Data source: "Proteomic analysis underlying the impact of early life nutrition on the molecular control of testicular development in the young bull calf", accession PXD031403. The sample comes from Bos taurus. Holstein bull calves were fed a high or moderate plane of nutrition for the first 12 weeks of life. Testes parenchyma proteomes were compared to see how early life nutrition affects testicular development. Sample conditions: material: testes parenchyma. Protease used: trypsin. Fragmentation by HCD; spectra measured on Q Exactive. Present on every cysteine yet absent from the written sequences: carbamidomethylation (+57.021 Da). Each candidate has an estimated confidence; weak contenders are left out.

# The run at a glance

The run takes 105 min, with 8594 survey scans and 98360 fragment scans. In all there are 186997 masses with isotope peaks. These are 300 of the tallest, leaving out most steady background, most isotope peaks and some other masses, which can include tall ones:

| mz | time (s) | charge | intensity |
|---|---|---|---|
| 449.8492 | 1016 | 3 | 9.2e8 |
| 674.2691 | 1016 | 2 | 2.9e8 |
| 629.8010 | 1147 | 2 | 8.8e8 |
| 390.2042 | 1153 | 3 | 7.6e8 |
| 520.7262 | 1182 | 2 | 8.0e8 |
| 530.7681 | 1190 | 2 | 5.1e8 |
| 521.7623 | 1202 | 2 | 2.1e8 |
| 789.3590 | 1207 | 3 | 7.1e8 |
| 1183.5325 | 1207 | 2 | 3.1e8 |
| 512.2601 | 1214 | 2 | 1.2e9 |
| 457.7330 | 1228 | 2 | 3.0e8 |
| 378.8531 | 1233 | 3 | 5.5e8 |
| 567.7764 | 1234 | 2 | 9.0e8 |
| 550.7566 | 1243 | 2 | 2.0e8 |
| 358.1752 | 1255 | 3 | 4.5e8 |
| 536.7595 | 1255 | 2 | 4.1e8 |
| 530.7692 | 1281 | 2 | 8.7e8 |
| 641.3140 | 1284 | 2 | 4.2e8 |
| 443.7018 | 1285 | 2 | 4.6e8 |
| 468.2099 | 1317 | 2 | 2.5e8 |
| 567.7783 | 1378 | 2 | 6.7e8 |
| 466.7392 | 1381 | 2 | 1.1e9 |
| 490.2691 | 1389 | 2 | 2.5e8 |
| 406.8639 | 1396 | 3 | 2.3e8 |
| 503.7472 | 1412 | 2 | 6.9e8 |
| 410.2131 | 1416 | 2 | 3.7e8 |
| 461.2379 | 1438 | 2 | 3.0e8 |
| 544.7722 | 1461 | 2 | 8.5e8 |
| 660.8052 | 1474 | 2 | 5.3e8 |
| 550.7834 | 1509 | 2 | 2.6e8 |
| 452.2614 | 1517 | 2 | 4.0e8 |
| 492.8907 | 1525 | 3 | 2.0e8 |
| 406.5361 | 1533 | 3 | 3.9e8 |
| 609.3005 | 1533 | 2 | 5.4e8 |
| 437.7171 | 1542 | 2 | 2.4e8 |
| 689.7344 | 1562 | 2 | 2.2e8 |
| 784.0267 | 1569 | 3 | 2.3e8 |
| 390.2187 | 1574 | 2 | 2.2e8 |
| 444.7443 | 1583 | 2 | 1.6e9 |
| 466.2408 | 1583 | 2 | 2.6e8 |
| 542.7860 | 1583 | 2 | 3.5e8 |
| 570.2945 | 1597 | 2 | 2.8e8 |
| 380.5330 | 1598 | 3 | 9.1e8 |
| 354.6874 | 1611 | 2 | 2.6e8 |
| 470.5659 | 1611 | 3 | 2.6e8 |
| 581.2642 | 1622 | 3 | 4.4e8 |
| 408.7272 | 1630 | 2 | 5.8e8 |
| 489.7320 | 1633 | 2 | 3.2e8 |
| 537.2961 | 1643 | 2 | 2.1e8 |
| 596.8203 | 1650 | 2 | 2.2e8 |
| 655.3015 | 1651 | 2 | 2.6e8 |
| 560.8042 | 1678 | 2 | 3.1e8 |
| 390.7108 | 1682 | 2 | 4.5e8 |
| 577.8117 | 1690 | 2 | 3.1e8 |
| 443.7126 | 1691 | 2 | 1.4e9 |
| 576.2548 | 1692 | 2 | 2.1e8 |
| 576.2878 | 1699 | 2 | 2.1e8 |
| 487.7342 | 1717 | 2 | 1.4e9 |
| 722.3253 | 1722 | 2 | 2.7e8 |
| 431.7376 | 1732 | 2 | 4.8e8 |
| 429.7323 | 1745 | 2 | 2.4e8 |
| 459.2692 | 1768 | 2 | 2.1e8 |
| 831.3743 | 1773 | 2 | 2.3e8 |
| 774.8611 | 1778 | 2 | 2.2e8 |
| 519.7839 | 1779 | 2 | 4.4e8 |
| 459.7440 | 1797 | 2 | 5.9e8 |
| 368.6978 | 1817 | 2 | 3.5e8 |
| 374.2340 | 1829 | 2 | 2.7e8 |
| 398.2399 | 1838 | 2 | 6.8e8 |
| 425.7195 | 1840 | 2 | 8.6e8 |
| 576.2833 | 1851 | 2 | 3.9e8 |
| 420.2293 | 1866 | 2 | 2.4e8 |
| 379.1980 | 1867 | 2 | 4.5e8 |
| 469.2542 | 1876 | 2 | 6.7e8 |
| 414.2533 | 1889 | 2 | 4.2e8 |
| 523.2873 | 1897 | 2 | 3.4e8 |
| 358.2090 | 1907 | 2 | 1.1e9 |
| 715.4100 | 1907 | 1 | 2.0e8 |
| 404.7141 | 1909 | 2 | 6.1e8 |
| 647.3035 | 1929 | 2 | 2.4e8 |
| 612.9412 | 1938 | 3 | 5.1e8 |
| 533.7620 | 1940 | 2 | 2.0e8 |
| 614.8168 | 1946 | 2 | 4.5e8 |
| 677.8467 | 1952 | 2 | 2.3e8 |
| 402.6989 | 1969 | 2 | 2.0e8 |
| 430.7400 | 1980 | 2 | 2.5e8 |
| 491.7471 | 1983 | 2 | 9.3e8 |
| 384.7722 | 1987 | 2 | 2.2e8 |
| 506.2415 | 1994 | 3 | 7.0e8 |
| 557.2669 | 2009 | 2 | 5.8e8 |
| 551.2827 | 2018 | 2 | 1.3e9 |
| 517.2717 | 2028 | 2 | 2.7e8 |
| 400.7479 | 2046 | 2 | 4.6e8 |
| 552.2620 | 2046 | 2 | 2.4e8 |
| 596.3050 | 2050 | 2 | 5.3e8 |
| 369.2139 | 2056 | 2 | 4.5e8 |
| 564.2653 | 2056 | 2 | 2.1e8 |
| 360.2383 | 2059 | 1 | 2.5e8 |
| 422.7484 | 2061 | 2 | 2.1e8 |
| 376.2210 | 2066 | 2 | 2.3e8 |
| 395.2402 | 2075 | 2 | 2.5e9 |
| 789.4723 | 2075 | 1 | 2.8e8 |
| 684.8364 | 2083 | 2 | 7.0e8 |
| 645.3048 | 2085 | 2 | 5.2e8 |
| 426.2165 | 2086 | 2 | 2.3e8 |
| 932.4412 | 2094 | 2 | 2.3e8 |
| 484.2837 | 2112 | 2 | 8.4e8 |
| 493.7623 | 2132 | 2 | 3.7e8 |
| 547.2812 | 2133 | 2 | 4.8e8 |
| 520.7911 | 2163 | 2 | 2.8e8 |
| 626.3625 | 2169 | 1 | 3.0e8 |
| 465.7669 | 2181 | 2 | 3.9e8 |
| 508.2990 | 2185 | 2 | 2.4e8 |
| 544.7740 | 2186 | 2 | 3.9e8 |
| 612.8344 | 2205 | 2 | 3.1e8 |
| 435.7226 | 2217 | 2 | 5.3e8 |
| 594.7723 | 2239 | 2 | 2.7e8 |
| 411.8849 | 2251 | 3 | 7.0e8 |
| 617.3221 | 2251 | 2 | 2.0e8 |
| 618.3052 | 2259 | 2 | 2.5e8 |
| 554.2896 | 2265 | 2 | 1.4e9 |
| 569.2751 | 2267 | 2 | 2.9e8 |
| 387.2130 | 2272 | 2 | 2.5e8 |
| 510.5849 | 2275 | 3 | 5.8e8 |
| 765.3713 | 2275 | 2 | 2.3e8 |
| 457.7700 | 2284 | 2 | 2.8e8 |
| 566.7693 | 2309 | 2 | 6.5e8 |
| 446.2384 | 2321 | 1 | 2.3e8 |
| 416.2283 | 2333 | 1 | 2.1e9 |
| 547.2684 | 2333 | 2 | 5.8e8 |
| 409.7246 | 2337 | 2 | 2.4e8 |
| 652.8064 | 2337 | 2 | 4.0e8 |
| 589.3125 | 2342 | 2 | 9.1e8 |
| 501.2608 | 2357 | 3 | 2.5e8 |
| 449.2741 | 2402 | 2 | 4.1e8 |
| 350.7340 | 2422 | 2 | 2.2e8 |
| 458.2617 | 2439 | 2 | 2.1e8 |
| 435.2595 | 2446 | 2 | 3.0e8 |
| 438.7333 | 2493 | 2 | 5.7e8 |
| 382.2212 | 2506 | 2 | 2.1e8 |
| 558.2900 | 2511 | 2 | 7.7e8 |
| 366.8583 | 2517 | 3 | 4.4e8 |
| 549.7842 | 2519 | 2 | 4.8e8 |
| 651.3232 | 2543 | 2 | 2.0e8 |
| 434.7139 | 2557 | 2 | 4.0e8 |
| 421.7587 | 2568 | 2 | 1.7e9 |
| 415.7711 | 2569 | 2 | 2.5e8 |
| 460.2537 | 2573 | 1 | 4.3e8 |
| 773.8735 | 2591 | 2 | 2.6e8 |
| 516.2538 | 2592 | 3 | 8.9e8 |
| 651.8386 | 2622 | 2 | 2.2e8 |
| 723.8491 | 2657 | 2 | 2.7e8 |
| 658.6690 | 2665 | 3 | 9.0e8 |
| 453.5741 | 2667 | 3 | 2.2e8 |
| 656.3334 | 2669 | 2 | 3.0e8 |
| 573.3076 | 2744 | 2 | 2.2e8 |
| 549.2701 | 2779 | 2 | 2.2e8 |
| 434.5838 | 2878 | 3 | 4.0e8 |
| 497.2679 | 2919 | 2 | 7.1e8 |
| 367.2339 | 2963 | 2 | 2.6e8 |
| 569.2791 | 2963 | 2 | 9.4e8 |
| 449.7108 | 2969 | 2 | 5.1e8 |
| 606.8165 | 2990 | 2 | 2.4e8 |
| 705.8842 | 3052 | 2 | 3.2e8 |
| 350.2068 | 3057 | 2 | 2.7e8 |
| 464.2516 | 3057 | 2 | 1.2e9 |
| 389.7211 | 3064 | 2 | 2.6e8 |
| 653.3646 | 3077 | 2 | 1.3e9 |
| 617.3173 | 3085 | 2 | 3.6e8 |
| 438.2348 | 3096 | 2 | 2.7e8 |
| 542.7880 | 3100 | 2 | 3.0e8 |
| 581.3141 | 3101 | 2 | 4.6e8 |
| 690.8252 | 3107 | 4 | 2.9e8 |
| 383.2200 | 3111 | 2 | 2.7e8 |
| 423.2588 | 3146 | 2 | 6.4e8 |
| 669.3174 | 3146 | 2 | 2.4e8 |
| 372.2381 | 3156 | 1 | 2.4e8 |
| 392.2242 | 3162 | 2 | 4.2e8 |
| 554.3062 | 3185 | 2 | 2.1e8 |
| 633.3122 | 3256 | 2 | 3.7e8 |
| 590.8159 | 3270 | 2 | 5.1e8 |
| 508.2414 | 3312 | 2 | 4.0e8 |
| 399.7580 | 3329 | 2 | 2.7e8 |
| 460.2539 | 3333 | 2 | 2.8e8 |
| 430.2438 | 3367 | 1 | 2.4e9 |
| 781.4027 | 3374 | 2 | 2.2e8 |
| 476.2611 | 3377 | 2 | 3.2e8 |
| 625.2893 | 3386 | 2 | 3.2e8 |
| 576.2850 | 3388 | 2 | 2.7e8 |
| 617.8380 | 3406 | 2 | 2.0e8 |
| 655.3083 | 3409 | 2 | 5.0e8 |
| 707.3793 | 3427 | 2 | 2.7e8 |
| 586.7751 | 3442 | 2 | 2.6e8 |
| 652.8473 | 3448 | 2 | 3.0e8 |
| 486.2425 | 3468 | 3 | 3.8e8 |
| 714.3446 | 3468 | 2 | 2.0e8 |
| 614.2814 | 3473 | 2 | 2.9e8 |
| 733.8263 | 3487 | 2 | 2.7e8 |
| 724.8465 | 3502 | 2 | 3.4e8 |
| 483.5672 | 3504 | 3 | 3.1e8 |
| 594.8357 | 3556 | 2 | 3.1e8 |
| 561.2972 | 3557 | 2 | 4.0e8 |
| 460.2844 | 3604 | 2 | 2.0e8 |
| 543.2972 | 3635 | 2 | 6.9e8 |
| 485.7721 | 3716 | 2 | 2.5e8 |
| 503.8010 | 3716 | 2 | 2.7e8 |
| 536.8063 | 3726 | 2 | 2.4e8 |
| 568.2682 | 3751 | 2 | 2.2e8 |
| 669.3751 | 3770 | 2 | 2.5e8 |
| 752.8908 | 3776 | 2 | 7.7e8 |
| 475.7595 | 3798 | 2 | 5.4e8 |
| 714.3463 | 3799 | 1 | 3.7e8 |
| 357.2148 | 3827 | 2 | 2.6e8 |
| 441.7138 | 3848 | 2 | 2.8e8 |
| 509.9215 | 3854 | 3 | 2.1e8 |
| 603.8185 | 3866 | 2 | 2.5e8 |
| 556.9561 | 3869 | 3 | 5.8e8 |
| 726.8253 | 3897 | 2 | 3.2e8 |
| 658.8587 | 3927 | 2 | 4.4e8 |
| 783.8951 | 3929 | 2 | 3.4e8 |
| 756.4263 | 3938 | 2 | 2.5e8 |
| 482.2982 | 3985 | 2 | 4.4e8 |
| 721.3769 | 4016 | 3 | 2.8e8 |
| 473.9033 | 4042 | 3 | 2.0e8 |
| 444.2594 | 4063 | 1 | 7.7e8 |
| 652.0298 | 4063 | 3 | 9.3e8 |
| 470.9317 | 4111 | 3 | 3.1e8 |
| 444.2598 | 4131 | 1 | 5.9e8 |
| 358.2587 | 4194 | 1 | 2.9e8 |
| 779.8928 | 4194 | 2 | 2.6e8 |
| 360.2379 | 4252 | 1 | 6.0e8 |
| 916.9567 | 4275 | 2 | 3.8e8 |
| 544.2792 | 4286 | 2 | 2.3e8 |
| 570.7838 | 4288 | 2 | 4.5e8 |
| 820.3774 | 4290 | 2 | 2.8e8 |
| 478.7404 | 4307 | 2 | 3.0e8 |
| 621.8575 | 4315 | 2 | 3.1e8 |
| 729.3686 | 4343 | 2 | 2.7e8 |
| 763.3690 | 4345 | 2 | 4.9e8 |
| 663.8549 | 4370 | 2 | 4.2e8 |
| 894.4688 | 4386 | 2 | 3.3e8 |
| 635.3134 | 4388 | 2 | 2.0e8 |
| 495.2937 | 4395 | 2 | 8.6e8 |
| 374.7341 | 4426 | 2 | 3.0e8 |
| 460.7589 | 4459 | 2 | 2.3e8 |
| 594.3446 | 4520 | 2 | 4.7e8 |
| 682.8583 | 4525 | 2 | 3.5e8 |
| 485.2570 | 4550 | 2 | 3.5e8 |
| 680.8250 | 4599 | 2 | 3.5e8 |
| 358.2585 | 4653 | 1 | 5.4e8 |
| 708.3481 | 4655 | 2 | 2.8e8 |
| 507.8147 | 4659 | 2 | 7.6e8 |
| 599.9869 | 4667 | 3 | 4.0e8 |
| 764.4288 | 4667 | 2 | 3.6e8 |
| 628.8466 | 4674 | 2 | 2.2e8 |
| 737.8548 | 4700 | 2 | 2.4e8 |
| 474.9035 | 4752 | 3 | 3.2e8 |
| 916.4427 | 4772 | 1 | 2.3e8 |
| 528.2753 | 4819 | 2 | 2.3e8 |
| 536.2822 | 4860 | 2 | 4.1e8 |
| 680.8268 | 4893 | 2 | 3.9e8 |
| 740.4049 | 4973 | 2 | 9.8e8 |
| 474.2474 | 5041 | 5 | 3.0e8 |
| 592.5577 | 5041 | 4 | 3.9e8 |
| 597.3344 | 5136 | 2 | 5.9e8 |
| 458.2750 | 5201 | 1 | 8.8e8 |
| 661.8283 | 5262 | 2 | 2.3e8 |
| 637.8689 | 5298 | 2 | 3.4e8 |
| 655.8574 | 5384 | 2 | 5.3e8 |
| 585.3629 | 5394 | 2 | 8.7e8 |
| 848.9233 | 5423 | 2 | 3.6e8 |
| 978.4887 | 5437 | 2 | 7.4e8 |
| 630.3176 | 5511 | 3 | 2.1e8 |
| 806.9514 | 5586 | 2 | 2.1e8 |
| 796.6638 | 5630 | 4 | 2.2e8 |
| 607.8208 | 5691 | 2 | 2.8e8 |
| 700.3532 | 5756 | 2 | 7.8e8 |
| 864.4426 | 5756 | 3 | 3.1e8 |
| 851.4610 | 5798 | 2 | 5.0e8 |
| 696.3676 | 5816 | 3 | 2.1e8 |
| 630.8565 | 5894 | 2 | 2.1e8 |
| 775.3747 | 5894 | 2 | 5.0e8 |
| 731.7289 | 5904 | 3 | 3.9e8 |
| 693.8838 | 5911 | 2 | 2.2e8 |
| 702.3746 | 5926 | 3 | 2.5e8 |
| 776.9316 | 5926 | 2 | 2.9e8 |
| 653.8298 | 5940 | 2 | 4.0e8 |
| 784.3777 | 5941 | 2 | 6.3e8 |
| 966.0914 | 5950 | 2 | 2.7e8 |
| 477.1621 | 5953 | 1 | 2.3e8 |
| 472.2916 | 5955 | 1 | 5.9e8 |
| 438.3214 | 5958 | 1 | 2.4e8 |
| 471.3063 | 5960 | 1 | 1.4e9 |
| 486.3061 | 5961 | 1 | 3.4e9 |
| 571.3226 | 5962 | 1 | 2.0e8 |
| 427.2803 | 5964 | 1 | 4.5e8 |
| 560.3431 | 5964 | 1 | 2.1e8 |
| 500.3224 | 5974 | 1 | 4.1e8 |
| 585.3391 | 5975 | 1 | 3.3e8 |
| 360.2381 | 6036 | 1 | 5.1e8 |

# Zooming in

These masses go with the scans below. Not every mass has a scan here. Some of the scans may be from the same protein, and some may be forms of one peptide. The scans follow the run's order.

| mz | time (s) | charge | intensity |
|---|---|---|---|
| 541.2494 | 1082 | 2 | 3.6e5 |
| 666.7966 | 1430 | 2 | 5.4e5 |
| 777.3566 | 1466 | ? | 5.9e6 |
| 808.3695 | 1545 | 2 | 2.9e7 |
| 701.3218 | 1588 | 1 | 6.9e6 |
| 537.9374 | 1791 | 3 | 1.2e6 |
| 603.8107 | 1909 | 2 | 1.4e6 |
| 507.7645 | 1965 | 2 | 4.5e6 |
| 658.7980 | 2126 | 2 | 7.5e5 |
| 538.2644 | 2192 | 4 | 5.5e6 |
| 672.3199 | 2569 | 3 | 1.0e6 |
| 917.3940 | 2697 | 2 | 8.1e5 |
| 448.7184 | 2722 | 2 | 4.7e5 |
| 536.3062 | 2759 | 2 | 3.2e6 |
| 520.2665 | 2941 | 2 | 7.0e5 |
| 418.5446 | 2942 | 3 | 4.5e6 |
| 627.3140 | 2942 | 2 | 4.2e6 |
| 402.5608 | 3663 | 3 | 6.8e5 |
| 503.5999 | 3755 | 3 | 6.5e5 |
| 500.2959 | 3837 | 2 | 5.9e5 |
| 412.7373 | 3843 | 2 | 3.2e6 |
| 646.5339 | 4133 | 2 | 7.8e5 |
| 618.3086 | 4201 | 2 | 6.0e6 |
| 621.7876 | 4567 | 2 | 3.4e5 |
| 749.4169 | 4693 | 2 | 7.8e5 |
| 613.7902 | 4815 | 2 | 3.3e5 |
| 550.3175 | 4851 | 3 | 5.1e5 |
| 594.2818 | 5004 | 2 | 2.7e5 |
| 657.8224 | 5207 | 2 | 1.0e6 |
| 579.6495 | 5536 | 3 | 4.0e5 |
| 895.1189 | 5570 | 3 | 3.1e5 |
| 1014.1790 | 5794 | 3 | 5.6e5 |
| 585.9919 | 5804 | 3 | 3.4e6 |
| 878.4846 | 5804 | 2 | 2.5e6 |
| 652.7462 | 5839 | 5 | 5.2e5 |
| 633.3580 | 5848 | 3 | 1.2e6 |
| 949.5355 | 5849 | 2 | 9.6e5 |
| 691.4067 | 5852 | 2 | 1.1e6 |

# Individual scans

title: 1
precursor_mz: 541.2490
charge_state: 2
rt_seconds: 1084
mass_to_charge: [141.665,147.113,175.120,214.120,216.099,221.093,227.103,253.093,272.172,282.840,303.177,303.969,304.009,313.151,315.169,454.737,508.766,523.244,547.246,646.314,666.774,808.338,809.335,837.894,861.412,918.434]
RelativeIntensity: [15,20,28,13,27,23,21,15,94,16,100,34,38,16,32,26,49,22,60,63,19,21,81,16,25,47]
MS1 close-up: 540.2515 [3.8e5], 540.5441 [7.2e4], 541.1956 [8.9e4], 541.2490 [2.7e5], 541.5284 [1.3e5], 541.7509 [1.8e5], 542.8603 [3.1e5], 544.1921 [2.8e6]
Identified fragments: {"y1": 175.120, "b2": 221.093, "y2": 303.177, "int SQV": 315.169, "y4": 547.246, "y5": 646.314, "y7": 861.412, "y8": 918.434}
Peptide call: YGSQVEDQR, probability 99%
From: Tyrosine-protein kinase receptor (IGF1R, A0A3Q1NB49)

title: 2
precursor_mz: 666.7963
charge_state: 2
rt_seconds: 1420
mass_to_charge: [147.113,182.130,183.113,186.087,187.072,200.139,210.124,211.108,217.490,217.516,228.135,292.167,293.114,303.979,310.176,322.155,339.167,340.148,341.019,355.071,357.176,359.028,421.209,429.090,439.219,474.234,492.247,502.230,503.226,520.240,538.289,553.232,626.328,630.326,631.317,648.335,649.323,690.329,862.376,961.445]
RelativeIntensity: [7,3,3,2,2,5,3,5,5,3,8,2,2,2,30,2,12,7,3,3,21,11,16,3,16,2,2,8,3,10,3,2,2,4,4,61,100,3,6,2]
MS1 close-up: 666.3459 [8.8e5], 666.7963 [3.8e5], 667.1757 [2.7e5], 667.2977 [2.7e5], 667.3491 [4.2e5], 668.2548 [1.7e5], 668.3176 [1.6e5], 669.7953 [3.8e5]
Identified fragments: {"b2": 187.072, "y2": 322.155, "y6-CH4SO": 626.328, "y6": 690.329, "y8": 862.376, "y9": 961.445}
Peptide call: GEGQVGDGPVDM(ox)R, probability 90%
From: GATA zinc finger domain containing 2A (GATAD2A, A0A3S5ZPD8)

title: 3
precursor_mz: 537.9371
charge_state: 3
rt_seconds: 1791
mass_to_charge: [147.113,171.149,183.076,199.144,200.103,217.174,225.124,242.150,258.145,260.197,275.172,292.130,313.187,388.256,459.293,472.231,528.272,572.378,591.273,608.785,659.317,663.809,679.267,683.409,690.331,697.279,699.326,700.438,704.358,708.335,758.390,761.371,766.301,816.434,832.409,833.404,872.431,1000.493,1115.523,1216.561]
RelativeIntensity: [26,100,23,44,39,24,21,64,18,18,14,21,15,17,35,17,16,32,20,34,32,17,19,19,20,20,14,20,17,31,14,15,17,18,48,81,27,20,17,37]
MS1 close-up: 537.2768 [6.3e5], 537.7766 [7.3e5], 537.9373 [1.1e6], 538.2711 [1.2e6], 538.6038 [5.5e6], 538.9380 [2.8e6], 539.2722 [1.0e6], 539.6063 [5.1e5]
Identified fragments: {"y1": 147.113, "y2-NH3": 258.145, "y2": 275.172, "int QLA": 313.187, "y3": 388.256, "y4": 459.293, "y5": 572.378, "b6-H2O": 679.267, "y6-NH3": 683.409, "b6": 697.279, "y6": 700.438, "b7-H2O": 766.301}
Peptide call: EVHDSESQQLALQK, probability 99%
From: Serine/threonine-protein kinase MRCK beta (CDC42BPB, E1BP72)
Probably co-isolated: VVAQTDGANVDM(ox)HLK, 3+, precursor 538.60. Ions: b2 199.144, y2 260.197, y5 659.317, y6 758.390, y7 872.431, y9 1000.493, y10 1115.523, y11 1216.561

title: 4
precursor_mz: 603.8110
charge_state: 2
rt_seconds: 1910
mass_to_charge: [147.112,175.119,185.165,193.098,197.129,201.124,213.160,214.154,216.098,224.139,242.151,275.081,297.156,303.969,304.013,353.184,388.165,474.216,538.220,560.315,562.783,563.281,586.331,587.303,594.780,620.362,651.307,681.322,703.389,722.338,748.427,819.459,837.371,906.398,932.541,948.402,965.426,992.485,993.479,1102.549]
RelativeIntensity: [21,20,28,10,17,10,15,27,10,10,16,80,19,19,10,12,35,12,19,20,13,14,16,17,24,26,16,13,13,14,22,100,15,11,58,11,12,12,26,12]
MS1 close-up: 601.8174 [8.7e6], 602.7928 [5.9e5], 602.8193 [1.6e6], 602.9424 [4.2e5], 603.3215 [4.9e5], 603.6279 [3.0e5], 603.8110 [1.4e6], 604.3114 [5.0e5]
Identified fragments: {"y1": 147.112, "b2": 275.081, "b3": 388.165, "y6": 620.362, "y7": 748.427, "y8": 819.459, "y9": 932.541}
Peptide call: NCIAQTSSVVK, probability 99%
From: Protein MIX23 (MIX23, A4FUI1)
Probably co-isolated: QIQDAIDM(ox)EK, 2+, precursor 603.79. Ions: b2 242.151, y4 538.220, y6 722.338, y7 837.371, y8 965.426

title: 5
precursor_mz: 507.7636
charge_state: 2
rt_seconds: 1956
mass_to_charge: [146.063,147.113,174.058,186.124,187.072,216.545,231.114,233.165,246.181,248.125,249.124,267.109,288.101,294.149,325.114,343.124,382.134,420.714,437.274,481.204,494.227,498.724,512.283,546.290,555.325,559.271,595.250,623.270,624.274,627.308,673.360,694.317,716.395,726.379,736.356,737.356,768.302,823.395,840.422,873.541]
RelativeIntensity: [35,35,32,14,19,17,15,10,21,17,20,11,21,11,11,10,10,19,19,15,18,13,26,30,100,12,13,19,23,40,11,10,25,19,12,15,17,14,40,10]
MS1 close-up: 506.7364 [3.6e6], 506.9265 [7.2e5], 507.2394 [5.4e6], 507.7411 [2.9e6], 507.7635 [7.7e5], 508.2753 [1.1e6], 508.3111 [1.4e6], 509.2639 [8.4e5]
Identified fragments: {"b2": 187.072, "b4-H2O": 343.124, "y5": 555.325, "b9": 840.422}
Peptide call: ADSSVPSVPR, probability 90%
From: Kunitz-type protease inhibitor 2 (SPINT2, Q2KJ54)

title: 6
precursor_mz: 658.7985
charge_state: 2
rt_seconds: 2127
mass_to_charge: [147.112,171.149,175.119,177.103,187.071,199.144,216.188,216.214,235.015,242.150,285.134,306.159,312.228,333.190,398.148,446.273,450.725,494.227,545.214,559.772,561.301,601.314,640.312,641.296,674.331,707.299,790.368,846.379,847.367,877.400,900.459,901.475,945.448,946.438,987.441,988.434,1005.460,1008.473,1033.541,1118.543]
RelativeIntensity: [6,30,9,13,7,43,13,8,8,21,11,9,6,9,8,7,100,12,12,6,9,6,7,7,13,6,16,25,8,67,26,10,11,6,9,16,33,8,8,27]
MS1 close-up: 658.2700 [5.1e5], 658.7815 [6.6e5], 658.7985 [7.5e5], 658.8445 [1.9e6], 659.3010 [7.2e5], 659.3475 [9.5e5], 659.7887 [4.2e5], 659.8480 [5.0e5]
Compared with scan 2, the neutral mass is about 16.00 Da lighter. Shared peaks include that scan's b2. Moved by the same mass: that scan's y2 to 306.159, y6 to 674.331, y8 to 846.379, y9 to 945.448.
Identified fragments: {"y1": 175.119, "b2": 187.071, "y2": 306.159, "y6": 674.331, "y8": 846.379, "y9": 945.448}
Peptide call: GEGQVGDGPVDMR, probability 90%
From: GATA zinc finger domain containing 2A (GATAD2A, A0A3S5ZPD8)
Probably co-isolated: VVIQSNDDIASR, 2+, precursor 658.85. Ions: b2 199.144, b3 312.228, y3 333.190, y4 446.273, y5 561.301, y7 790.368, y8 877.400, y9 1005.460, y10 1118.543

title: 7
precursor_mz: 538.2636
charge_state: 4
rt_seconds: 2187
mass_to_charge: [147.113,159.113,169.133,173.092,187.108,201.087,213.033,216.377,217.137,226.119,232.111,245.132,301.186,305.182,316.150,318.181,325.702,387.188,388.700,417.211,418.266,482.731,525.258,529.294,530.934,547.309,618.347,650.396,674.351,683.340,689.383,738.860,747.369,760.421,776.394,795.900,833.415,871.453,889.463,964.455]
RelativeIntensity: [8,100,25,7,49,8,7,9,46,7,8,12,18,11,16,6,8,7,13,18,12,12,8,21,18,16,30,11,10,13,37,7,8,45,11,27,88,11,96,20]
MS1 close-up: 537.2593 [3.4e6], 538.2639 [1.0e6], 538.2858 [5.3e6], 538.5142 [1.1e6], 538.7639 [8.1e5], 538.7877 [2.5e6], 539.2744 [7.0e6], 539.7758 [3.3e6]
Identified fragments: {"y1": 147.113, "b2": 173.092, "y13^3": 530.934, "y11^2": 683.340, "y12-NH3^2": 738.860, "y12^2": 747.369, "y13^2": 795.900}
Peptide call: ATQCVPQEEIRDDNPHLK, probability 90%
From: GrpE protein homolog 1, mitochondrial (GRPEL1, Q3SZC1)
Probably co-isolated: SVEAAAELSAK, 2+, precursor 538.29. Ions: b2 187.108, y3 305.182, b3 316.150, b4 387.188, y4 418.266, y5 547.309, y6 618.347, y7 689.383, y8 760.421, y9 889.463

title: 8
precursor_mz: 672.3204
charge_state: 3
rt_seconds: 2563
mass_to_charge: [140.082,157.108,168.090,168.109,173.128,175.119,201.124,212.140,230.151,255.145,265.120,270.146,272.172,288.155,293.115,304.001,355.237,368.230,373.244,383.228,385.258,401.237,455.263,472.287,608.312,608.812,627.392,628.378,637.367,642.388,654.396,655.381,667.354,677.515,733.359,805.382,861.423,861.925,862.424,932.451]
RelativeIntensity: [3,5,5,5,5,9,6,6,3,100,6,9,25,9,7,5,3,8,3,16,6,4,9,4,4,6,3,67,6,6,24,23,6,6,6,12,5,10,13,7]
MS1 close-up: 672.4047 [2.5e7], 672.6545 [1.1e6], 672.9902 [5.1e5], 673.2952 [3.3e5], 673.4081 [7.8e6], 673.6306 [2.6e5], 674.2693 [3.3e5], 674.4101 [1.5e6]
Identified fragments: {"y1-H2O": 157.108, "y1": 175.119, "a2": 265.120, "b2": 293.115, "y13^2": 805.382, "y14^2": 861.925, "y14^2 isotope": 862.424}
Peptide call: YEISQEAYEQRQDSIR, probability 60%
From: Tubulin-folding cofactor B (TBCB, Q5E951), if the peptide is right

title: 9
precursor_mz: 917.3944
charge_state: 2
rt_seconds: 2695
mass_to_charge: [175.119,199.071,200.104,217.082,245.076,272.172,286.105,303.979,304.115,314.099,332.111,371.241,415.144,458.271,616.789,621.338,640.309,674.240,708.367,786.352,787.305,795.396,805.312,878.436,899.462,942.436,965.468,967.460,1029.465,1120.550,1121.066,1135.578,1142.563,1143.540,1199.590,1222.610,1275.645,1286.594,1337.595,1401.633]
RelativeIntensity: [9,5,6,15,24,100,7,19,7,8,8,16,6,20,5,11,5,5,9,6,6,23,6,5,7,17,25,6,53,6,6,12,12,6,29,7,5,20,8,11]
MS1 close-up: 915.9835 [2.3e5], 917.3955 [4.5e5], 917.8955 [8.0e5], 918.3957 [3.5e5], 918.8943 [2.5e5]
Identified fragments: {"y1": 175.119, "a2": 217.082, "b2": 245.076, "y2": 272.172, "a3": 304.115, "b3-H2O": 314.099, "b3": 332.111, "y3": 371.241, "b4-H2O": 415.144, "y4": 458.271, "y5": 621.338, "y6": 708.367, "y15-H2O^2": 786.352, "b8-H2O": 787.305, "y7": 795.396, "b8": 805.312, "y8-CH4SO": 878.436, "y8": 942.436, "y9-CH4SO": 965.468, "y9": 1029.465, "y11-CH4SO": 1135.578, "y10": 1142.563, "y11": 1199.590, "y12-CH4SO": 1222.610, "y12": 1286.594, "y13": 1401.633}
Peptide call: DESTDSGLSM(ox)SSYSVPR, probability 99%
From: Transcriptional coactivator YAP1 (YAP1, F1MK73)

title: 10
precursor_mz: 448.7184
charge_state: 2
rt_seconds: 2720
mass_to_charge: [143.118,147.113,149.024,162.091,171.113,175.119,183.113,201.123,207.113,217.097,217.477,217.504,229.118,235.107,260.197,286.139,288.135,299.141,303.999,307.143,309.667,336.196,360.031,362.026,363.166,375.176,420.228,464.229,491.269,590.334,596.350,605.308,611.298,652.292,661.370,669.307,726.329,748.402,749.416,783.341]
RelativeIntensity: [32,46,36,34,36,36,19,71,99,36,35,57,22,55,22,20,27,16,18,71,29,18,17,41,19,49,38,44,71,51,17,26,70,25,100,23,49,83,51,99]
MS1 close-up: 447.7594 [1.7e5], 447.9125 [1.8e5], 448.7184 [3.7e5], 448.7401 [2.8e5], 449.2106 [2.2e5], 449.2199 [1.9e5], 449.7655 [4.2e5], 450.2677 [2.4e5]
Identified fragments: {"a2": 143.118, "b2": 171.113, "y1": 175.119, "b3": 286.139, "y4": 464.229, "y5": 611.298, "y6": 726.329, "y7": 783.341}
Peptide call: IGDFGMTR, probability 99%
From: Tyrosine-protein kinase receptor (IGF1R, A0A3Q1NB49)
Probably co-isolated: FSAVALCK, 2+, precursor 448.24. Ions: y1 147.113, b2 235.107, y2 307.143, y3 420.228, y5 590.334, y6 661.370, y7 748.402

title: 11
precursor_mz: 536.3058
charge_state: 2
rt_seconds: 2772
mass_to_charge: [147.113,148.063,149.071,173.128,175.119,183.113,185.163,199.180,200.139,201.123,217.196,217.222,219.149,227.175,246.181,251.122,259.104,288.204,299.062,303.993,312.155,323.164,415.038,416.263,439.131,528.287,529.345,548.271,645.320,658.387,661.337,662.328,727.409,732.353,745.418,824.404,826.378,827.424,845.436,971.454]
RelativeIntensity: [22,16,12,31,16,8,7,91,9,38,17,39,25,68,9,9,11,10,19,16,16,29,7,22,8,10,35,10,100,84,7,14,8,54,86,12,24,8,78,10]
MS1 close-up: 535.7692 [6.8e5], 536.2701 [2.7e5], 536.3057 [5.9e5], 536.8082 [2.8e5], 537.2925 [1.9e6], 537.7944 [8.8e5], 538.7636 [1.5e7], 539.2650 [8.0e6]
Identified fragments: {"y1": 147.113, "int LS-CO": 173.128, "int LS-H2O": 183.113, "a2": 199.180, "int LS": 201.123, "b2": 227.175, "y7^2": 323.164, "y6": 548.271, "y7": 645.320, "y8": 732.353, "y9-H2O": 827.424, "y9": 845.436}
Peptide call: LLLSPGTEGGK, probability 90%
From: Nesprin-2 (SYNE2, F1MF78)

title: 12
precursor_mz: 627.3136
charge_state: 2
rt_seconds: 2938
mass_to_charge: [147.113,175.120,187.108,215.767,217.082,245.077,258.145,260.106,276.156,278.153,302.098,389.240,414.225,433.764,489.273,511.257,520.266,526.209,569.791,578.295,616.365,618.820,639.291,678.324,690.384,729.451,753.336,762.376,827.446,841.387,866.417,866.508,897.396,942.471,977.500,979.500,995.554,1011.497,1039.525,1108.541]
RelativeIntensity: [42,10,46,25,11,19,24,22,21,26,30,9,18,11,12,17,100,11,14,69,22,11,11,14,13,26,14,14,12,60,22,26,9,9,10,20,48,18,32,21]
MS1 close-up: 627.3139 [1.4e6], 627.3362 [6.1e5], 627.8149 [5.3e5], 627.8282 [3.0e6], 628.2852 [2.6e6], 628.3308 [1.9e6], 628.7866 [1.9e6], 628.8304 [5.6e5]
Identified fragments: {"y1": 147.113, "a2": 187.108, "y2": 278.153, "y7^2": 414.225, "y9-H2O^2": 511.257, "y9^2": 520.266, "y6": 690.384, "y7": 827.446, "y8": 942.471, "y9": 1039.525}
Peptide call: DVPDHAVLEMK, probability 99%
From: Heterogeneous nuclear ribonucleoprotein U like 1 (HNRNPUL1, F6Q807)
Probably co-isolated: DEGIYTCELR, 2+, precursor 628.28. Ions: y1 175.120, b2 245.077, b3 302.098, y5 678.324, y6 841.387, y8 1011.497

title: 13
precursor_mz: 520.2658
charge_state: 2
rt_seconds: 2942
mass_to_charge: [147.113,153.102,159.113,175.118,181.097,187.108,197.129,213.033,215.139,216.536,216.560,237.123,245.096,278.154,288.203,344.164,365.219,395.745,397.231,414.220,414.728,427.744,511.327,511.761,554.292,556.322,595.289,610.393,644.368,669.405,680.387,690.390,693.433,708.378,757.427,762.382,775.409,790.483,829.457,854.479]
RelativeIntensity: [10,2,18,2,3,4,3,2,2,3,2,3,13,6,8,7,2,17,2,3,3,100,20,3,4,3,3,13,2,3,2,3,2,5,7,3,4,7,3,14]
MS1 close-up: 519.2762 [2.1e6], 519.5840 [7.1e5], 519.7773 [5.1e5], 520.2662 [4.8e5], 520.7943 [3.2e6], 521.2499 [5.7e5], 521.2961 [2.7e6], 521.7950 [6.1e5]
Relative to scan 12, this peptide measures about 214.10 Da lighter. The two peak together, so the shorter may have broken off the longer in the ion source. The peaks in common include scan 12's y1, y2, y6 and y7^2.
Identified fragments: {"y1": 147.113, "y2": 278.154, "y7^2": 414.220, "precursor-NH3^2": 511.761, "y6": 690.390, "b7": 762.382}
Peptide call: PDHAVLEMK, probability 60%
From: Heterogeneous nuclear ribonucleoprotein U like 1 (HNRNPUL1, F6Q807), if the peptide is right

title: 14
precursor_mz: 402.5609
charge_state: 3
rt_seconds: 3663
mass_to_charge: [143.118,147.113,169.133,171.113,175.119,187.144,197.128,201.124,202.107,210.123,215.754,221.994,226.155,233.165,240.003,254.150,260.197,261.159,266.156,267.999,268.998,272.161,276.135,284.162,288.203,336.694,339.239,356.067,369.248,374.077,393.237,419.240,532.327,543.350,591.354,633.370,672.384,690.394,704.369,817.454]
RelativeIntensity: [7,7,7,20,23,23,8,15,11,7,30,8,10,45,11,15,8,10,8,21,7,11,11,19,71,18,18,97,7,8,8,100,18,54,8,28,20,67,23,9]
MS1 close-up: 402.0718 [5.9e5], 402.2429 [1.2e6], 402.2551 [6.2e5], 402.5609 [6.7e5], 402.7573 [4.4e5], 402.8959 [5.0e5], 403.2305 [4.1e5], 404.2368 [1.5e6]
Identified fragments: {"a2": 143.118, "y1": 147.113, "b2": 171.113, "y6": 704.369, "y7": 817.454}
Peptide call: IGAFLGYTVHK, probability 90%
From: Interferon alpha-inducible protein 6 (IFI6, Q6IED8)
Probably co-isolated: LGTLPFR, 2+, precursor 402.24. Ions: y1 175.119, b3 272.161, y3 419.240, y4 532.327, y5 633.370, y6 690.394

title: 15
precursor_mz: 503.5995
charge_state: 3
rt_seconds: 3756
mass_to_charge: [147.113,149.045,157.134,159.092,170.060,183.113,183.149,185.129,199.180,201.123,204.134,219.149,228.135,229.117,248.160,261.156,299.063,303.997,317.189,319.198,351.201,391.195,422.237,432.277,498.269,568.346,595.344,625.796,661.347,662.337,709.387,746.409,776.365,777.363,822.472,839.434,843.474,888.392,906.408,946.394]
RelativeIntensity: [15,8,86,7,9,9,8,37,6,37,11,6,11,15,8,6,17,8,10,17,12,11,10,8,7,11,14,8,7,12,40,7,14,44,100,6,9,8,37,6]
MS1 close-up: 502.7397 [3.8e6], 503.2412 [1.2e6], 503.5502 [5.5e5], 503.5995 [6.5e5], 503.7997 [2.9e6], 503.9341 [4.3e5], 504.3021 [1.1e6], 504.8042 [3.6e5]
Identified fragments: {"y1": 147.113, "Imm-W": 159.092, "y2": 261.156, "y7": 839.434}
Peptide call: WELIQAQELHNK, probability 90%
From: Nesprin-2 (SYNE2, F1MF78)
Probably co-isolated: AILNYIATK, 2+, precursor 503.80. Ions: b2 185.129, y2 248.160, y3 319.198, y5 595.344, y6 709.387, y7 822.472

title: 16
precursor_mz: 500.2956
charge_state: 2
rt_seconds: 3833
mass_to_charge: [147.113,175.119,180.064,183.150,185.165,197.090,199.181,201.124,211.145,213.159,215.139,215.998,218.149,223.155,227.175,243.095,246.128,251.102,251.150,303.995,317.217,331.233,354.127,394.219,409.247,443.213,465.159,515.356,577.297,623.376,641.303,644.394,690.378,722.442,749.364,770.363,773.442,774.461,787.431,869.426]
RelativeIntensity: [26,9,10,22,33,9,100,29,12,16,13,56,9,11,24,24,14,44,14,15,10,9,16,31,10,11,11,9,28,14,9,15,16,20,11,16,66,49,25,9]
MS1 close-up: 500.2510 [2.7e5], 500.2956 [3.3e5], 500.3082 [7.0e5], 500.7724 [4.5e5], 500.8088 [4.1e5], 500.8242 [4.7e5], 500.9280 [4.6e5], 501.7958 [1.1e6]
Identified fragments: {"y1": 175.119, "a2": 185.165, "b2": 213.159, "y7^2": 394.219, "y5": 577.297, "y6": 690.378, "y7": 787.431}
Peptide call: LVPLLDSSR, probability 95%
From: NAD(+) hydrolase SARM1 (SARM1, E1BIR9)
Probably co-isolated: LIEELAIAK, 2+, precursor 500.31. Ions: y1 147.113, y2 218.149, b2 227.175, y3 331.233, y5 515.356, y6 644.394, y7 773.442

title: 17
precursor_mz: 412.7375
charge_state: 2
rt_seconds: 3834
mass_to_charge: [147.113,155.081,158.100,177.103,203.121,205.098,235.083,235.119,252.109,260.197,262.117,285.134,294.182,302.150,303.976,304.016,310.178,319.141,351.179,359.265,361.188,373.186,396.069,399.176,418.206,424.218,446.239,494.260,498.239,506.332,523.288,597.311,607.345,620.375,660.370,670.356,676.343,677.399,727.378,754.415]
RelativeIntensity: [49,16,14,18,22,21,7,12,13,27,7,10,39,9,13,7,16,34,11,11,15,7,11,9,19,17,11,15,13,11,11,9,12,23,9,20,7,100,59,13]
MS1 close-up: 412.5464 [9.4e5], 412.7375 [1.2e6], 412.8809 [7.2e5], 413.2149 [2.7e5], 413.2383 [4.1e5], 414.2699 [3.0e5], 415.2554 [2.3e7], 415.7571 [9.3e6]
Identified fragments: {"y1": 147.113, "a2": 177.103, "b2": 205.098, "y2": 260.197, "int NF": 262.117, "b3": 319.141, "y3": 359.265, "int NFV": 361.188, "int GNFV": 418.206, "y4": 506.332, "y5": 620.375, "y6-NH3": 660.370, "y6": 677.399}
Peptide call: FGNFVLK, probability 99%
From: Uridine 5'-monophosphate synthase (UMPS, P31754)

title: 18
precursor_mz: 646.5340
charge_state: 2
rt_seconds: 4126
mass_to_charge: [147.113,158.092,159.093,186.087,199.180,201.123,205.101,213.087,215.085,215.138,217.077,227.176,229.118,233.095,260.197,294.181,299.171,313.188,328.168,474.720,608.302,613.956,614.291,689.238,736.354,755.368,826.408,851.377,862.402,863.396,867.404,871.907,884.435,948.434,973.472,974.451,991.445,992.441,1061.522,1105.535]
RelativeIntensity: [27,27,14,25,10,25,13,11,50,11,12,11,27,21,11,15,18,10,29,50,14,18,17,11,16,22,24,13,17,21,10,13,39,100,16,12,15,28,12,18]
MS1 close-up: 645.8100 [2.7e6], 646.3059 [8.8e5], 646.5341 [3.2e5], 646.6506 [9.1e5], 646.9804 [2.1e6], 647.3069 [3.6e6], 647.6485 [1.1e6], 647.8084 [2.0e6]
Identified fragments: nothing assigned
Peptide call: no peptide assigned

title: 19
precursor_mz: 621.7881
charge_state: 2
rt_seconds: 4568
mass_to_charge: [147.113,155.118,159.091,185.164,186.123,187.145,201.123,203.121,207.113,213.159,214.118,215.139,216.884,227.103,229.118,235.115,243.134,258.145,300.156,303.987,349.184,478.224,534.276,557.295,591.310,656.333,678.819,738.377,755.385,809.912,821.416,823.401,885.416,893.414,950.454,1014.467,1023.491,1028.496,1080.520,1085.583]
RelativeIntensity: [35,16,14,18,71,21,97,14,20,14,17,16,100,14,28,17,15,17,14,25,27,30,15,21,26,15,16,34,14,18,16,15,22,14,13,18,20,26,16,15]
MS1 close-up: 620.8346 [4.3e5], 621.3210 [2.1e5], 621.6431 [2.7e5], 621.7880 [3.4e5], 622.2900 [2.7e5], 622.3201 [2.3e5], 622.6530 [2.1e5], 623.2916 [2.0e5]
Identified fragments: {"a2": 201.123, "b2": 229.118, "y3": 349.184, "y4": 478.224, "y5": 591.310, "y6": 738.377, "y7-CH4SO": 821.416, "y7": 885.416, "y8-CH4SO": 950.454, "y8": 1014.467}
Peptide call: DIEM(ox)FLESSR, probability 99%
From: Striatin-interacting protein 1 (STRIP1, Q0P5J8)

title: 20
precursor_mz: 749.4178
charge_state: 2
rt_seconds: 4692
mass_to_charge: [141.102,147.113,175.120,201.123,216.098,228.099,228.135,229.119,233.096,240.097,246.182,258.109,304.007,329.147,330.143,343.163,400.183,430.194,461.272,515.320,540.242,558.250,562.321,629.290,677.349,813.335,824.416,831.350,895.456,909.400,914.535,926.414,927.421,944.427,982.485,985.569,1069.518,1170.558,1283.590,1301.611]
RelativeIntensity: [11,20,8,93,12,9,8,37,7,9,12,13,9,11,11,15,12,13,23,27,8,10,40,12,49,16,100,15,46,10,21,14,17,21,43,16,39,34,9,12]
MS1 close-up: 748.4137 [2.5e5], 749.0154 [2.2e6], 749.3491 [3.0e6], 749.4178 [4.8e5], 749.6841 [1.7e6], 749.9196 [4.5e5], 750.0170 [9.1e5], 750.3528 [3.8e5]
Identified fragments: {"y1": 147.113, "b3-H2O": 240.097, "b3": 258.109, "b4": 329.147, "b5": 400.183, "y5": 515.320, "y10": 914.535, "y11": 985.569}
Peptide call: DAAAALAGASALPGLTK, probability 90%
From: Integrator complex subunit 1 (INTS1, A0AAA9TV32)
Probably co-isolated: DLNSQADSLMTSSAFDTSQVK, 3+, precursor 749.02. Ions: b2 229.119, y2 246.182, b3 343.163, b4 430.194, y4 461.272, b5 558.250, y5 562.321, b6 629.290, y6 677.349, y7 824.416, b8 831.350, y8 895.456, y9 982.485, y10 1069.518, y12 1301.611

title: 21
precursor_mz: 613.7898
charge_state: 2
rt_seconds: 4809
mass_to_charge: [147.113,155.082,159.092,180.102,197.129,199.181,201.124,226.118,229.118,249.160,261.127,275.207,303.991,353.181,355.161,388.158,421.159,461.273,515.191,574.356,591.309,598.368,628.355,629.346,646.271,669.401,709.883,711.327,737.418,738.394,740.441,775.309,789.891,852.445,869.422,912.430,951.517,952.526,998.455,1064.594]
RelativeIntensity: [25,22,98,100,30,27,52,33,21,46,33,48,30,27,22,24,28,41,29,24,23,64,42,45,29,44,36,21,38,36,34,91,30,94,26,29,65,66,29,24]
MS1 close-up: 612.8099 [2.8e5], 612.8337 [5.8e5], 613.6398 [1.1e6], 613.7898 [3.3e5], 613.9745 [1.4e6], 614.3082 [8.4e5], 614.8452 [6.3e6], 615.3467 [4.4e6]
Against scan 19, the neutral mass is about 16.00 Da lighter. Recurring here: scan 19's b2 and y5. Shifted by that mass: scan 19's y7 to 869.422, y8 to 998.455.
Identified fragments: {"a2": 201.124, "b2": 229.118, "y5": 591.309, "y7": 869.422, "y8": 998.455}
Peptide call: DIEMFLESSR, probability 90%
From: Striatin-interacting protein 1 (STRIP1, Q0P5J8)
Probably co-isolated: LM(ox)CPQEIVDYIADKK, 3+, precursor 613.64. Ions: y1 147.113, b2 261.127, y2 275.207, b3 421.159, y4 461.273, y5 574.356, b5 646.271, y6 737.418, b6 775.309, y7 852.445, y8 951.517, y9 1064.594

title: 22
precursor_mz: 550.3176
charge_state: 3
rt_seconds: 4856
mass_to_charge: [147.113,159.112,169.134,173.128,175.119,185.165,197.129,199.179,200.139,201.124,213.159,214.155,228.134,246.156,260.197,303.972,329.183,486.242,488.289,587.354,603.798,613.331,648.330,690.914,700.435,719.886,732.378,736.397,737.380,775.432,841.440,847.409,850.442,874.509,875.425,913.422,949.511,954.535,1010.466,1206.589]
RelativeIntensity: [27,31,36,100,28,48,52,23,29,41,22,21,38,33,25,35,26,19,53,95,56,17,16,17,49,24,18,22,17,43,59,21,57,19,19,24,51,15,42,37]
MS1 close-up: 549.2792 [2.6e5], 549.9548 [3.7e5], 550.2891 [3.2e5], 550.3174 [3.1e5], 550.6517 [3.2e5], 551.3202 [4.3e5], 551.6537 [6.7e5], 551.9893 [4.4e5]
Identified fragments: {"y1": 175.119, "a2": 199.179, "y2": 246.156, "y5": 587.354, "y6": 700.435, "b7": 736.397, "b8": 850.442, "b9": 949.511}
Peptide call: LLHDSGLNVIVLEAR, probability 99%
From: Amine oxidase [flavin-containing] B (MAOB, P56560)

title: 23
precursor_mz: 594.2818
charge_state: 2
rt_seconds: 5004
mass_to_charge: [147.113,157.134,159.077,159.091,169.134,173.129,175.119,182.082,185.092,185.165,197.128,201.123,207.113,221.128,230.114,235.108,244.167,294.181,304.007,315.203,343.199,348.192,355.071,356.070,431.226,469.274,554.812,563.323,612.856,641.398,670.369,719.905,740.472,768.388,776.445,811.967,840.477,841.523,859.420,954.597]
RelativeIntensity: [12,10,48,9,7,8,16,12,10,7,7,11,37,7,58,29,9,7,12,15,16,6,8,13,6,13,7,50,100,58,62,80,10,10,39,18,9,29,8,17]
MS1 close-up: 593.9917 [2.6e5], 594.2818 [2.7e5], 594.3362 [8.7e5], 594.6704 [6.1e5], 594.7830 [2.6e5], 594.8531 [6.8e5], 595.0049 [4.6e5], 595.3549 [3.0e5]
Identified fragments: nothing assigned
Peptide call: not identified

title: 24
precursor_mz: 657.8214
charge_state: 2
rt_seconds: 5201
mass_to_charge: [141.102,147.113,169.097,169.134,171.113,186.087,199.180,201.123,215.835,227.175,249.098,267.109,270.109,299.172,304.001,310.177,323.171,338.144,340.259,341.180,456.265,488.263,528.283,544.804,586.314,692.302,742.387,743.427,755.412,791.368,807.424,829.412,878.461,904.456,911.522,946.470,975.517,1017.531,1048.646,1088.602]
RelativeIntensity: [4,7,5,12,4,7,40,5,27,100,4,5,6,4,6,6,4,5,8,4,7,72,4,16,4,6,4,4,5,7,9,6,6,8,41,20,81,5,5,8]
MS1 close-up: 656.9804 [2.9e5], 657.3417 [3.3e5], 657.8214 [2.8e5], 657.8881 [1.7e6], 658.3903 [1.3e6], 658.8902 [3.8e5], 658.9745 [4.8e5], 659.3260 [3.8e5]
Identified fragments: {"y1": 147.113, "b3": 270.109, "y2": 310.177, "y8": 946.470}
Peptide call: DGPVGFADFVYK, probability 90%
From: Exportin-T (XPOT, E1B8Q8)
Probably co-isolated: ILIPALM(ox)VTAEK, 2+, precursor 657.89. Ions: b2 227.175, b3 340.259, y7 807.424, y9 975.517, y10 1088.602

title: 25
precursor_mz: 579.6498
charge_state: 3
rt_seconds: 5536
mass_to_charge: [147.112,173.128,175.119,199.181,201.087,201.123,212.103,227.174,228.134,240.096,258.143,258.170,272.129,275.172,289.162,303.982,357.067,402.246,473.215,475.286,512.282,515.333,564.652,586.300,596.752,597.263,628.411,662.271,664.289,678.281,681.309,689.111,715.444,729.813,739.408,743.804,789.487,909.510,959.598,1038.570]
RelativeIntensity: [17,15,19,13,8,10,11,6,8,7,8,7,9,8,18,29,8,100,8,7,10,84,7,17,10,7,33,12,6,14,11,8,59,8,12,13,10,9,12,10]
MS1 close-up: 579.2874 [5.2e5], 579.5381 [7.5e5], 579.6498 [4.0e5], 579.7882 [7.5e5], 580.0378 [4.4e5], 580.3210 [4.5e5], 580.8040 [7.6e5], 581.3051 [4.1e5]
Identified fragments: {"y1": 147.112, "b2": 212.103, "b4": 473.215, "y4": 512.282, "b5": 586.300, "y6": 739.408, "y8": 909.510}
Peptide call: PNFNLLEAVNLHEVK, probability 90%
From: Platelet-derived growth factor receptor alpha (PDGFRA, A0A3Q1ME99)

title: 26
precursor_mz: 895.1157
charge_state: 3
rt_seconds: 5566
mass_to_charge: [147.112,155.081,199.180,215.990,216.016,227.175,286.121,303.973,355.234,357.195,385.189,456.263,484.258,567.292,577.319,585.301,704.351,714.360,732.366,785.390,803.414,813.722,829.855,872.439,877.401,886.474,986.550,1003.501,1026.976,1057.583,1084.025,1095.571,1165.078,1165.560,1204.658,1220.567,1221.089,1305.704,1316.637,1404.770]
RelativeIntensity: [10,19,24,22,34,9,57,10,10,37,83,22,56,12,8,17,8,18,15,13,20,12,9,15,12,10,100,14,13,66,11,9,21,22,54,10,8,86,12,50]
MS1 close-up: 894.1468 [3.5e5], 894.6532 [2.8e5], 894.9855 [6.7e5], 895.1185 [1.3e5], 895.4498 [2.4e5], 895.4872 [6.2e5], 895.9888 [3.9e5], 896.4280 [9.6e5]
Identified fragments: {"y1": 147.112, "a2": 199.180, "b2": 227.175, "b3": 355.234, "y7": 877.401, "y18^2": 1026.976, "y20^2": 1165.078, "y21-NH3^2": 1220.567, "y11": 1316.637}
Peptide call: LLQYLDQAVAHDPQTLEQNIMDK, probability 90%
From: Integrator complex subunit 1 (INTS1, A0AAA9TV32)

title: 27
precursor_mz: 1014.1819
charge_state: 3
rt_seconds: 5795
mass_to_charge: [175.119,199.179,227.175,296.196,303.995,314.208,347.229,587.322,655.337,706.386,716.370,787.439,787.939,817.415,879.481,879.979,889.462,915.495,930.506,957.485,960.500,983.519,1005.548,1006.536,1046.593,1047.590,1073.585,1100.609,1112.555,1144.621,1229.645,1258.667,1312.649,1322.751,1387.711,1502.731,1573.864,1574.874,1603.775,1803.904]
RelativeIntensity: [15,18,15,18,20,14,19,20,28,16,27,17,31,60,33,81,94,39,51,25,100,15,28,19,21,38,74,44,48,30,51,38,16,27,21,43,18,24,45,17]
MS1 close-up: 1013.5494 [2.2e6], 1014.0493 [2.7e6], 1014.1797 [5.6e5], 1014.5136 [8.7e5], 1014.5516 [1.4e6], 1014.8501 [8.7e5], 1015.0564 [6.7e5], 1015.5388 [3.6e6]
Identified fragments: {"y1": 175.119, "y5": 587.322, "b6": 655.337, "y6": 716.370, "y7": 817.415, "y8": 930.506, "b9": 983.519, "y10": 1100.609, "y11": 1229.645}
Peptide call: ALQDQVSLQSADAQEQVEGLLTENNALR, probability 90%
From: GRIP1 associated protein 1 (GRIPAP1, E1BPP9)

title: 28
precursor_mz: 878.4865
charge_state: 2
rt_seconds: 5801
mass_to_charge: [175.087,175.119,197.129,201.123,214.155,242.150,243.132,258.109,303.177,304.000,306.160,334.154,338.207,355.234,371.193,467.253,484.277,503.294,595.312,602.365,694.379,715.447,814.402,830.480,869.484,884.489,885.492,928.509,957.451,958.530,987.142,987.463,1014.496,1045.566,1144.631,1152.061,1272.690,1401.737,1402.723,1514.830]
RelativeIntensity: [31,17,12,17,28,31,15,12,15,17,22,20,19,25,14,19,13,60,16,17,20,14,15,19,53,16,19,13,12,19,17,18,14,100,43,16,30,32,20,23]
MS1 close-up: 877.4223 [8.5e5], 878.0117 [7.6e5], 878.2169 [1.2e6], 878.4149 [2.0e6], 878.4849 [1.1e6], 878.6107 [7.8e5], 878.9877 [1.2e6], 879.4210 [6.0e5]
Identified fragments: {"y1": 175.119, "int SL": 201.123, "a2": 214.155, "b2": 242.150, "int LE": 243.132, "int EQ": 258.109, "y2": 303.177, "b3-NH3": 338.207, "b3": 355.234, "int LEQ": 371.193, "b4-NH3": 467.253, "b4": 484.277, "y4": 503.294, "b5-NH3": 595.312, "y5": 602.365, "b6-NH3": 694.379, "y6": 715.447, "y7": 830.480, "precursor-H2O^2": 869.484, "y8": 958.530, "y9": 1045.566, "y10": 1144.631, "y11": 1272.690, "y12": 1401.737, "y13": 1514.830}
Peptide call: QLLEQVSQDLVSLQR, probability 99%
From: Nesprin-2 (SYNE2, F1MF78)

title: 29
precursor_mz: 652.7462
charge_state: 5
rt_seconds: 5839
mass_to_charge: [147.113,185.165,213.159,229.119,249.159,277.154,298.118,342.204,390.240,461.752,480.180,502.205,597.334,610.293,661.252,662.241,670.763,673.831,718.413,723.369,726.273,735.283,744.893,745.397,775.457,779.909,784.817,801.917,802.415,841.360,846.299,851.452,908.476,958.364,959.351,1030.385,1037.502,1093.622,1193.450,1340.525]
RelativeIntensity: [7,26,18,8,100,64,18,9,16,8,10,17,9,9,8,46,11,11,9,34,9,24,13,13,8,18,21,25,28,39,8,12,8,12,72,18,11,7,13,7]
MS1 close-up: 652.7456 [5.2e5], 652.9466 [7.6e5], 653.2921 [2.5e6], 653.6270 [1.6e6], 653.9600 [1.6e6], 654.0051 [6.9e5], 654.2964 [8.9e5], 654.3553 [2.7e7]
Identified fragments: {"y1": 147.113, "y11^2": 673.831, "y12^2": 723.369, "b13^2": 744.893, "b13^2 isotope": 745.397, "y13^2": 779.909, "b14^2": 801.917, "b14^2 isotope": 802.415, "b15^2": 851.452}
Peptide call: LERPVIHIDQTGENVLVETLNHELYEAK, probability 60%
From: Amine oxidase [flavin-containing] B (MAOB, P56560), if the peptide is right

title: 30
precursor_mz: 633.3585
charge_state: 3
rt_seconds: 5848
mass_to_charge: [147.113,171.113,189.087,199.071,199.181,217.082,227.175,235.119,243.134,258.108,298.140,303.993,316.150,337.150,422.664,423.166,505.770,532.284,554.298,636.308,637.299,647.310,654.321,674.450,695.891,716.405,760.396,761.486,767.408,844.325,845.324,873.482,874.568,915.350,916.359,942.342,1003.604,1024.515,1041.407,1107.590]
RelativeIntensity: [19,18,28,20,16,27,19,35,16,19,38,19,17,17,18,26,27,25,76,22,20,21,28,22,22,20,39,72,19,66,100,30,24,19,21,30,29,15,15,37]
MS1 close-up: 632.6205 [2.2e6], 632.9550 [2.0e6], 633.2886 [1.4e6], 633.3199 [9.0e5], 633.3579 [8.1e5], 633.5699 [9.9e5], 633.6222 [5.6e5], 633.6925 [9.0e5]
Identified fragments: {"y1": 147.113, "b3-NH3": 337.150, "b6-H2O": 636.308, "b6-NH3": 637.299, "b6": 654.321, "y6": 674.450, "y7": 761.486, "b7": 767.408, "y8": 874.568, "y9": 1003.604, "b9": 1024.515}
Peptide call: QPQVNSLQEISSTLLIK, probability 90%
From: Nesprin-2 (SYNE2, F1MF78)

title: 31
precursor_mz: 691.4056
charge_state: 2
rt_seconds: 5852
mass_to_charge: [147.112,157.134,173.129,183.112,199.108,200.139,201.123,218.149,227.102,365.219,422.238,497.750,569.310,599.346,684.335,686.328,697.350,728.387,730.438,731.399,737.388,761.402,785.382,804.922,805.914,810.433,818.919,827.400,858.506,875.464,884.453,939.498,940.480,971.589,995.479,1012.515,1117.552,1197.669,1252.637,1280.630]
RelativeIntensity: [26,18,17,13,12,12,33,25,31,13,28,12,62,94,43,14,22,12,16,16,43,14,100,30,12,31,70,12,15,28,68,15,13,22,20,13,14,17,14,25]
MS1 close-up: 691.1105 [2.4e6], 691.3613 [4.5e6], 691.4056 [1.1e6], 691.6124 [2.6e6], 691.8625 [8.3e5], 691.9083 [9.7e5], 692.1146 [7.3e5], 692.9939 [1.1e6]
Identified fragments: {"y1": 147.112, "a2": 157.134, "y11^2": 599.346, "y7": 730.438, "y8": 858.506, "y9": 971.589, "y11": 1197.669}
Peptide call: ALPELQQALSALK, probability 80%; else ALPELQQALSLAK, probability 10%
From: NAD(+) hydrolase SARM1 (SARM1, E1BIR9), if the peptide is right
Probably co-isolated: DLKPENLLIDHQGYIQVTDFGFAK, 4+, precursor 691.11. Ions: y2 218.149, y3 365.219, y4 422.238, y5 569.310, y6 684.335, b6 697.350, y7 785.382, b7 810.433, y8 884.453, y9 1012.515

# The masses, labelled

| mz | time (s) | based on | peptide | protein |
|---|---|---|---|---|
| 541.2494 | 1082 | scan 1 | YGSQVEDQR | IGF1R |
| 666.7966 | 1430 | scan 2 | GEGQVGDGPVDM(ox)R | GATAD2A |
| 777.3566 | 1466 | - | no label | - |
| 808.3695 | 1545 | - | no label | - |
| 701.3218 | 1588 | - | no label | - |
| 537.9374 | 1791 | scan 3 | EVHDSESQQLALQK | CDC42BPB |
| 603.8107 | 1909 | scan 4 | NCIAQTSSVVK | MIX23 |
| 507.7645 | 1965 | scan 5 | ADSSVPSVPR | SPINT2 |
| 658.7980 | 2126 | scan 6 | GEGQVGDGPVDMR | GATAD2A |
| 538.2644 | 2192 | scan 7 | ATQCVPQEEIRDDNPHLK | GRPEL1 |
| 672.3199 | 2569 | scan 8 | YEISQEAYEQRQDSIR (uncertain) | TBCB, if the peptide is right |
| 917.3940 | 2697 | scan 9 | DESTDSGLSM(ox)SSYSVPR | YAP1 |
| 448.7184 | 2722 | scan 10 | IGDFGMTR | IGF1R |
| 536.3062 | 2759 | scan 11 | LLLSPGTEGGK | SYNE2 |
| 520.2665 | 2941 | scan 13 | PDHAVLEMK (uncertain) | HNRNPUL1, if the peptide is right |
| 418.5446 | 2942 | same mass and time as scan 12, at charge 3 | DVPDHAVLEMK | HNRNPUL1 |
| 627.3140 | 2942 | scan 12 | DVPDHAVLEMK | HNRNPUL1 |
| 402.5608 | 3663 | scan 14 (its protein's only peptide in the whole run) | IGAFLGYTVHK | IFI6 (rests on one peptide) |
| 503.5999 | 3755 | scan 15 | WELIQAQELHNK | SYNE2 |
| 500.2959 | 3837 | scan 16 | LVPLLDSSR | SARM1 |
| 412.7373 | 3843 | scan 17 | FGNFVLK | UMPS |
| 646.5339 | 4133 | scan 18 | no label | - |
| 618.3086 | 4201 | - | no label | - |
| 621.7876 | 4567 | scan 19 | DIEM(ox)FLESSR | STRIP1 |
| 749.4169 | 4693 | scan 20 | DAAAALAGASALPGLTK | INTS1 |
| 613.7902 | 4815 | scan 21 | DIEMFLESSR | STRIP1 |
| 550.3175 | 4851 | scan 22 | LLHDSGLNVIVLEAR | MAOB |
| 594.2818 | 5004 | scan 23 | no label | - |
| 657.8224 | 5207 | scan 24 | DGPVGFADFVYK | XPOT |
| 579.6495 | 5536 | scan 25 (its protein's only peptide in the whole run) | PNFNLLEAVNLHEVK | PDGFRA (rests on one peptide) |
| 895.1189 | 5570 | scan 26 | LLQYLDQAVAHDPQTLEQNIMDK | INTS1 |
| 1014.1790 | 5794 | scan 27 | ALQDQVSLQSADAQEQVEGLLTENNALR | GRIPAP1 |
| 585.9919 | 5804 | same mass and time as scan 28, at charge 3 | QLLEQVSQDLVSLQR | SYNE2 |
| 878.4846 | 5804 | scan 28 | QLLEQVSQDLVSLQR | SYNE2 |
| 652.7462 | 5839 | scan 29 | LERPVIHIDQTGENVLVETLNHELYEAK (uncertain) | MAOB, if the peptide is right |
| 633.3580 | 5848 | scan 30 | QPQVNSLQEISSTLLIK | SYNE2 |
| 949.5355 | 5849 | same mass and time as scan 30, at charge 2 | QPQVNSLQEISSTLLIK | SYNE2 |
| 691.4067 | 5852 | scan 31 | ALPELQQALSALK (uncertain) | SARM1, if the peptide is right |

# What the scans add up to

- Scans 1 and 10: 2 peptides of Tyrosine-protein kinase receptor (IGF1R, A0A3Q1NB49). These scans cover residues 883-891 and 1165-1172 of its 1381 residues.
- Scans 11, 15, 28 and 30: 4 peptides of Nesprin-2 (SYNE2, F1MF78). These scans cover residues 6525-6535, 6566-6577, 6748-6764 and 6786-6800 of its 6920 residues.
- Scans 20 and 26: 2 peptides of Integrator complex subunit 1 (INTS1, A0AAA9TV32). These scans cover residues 60-76 and 1261-1283 of its 2189 residues.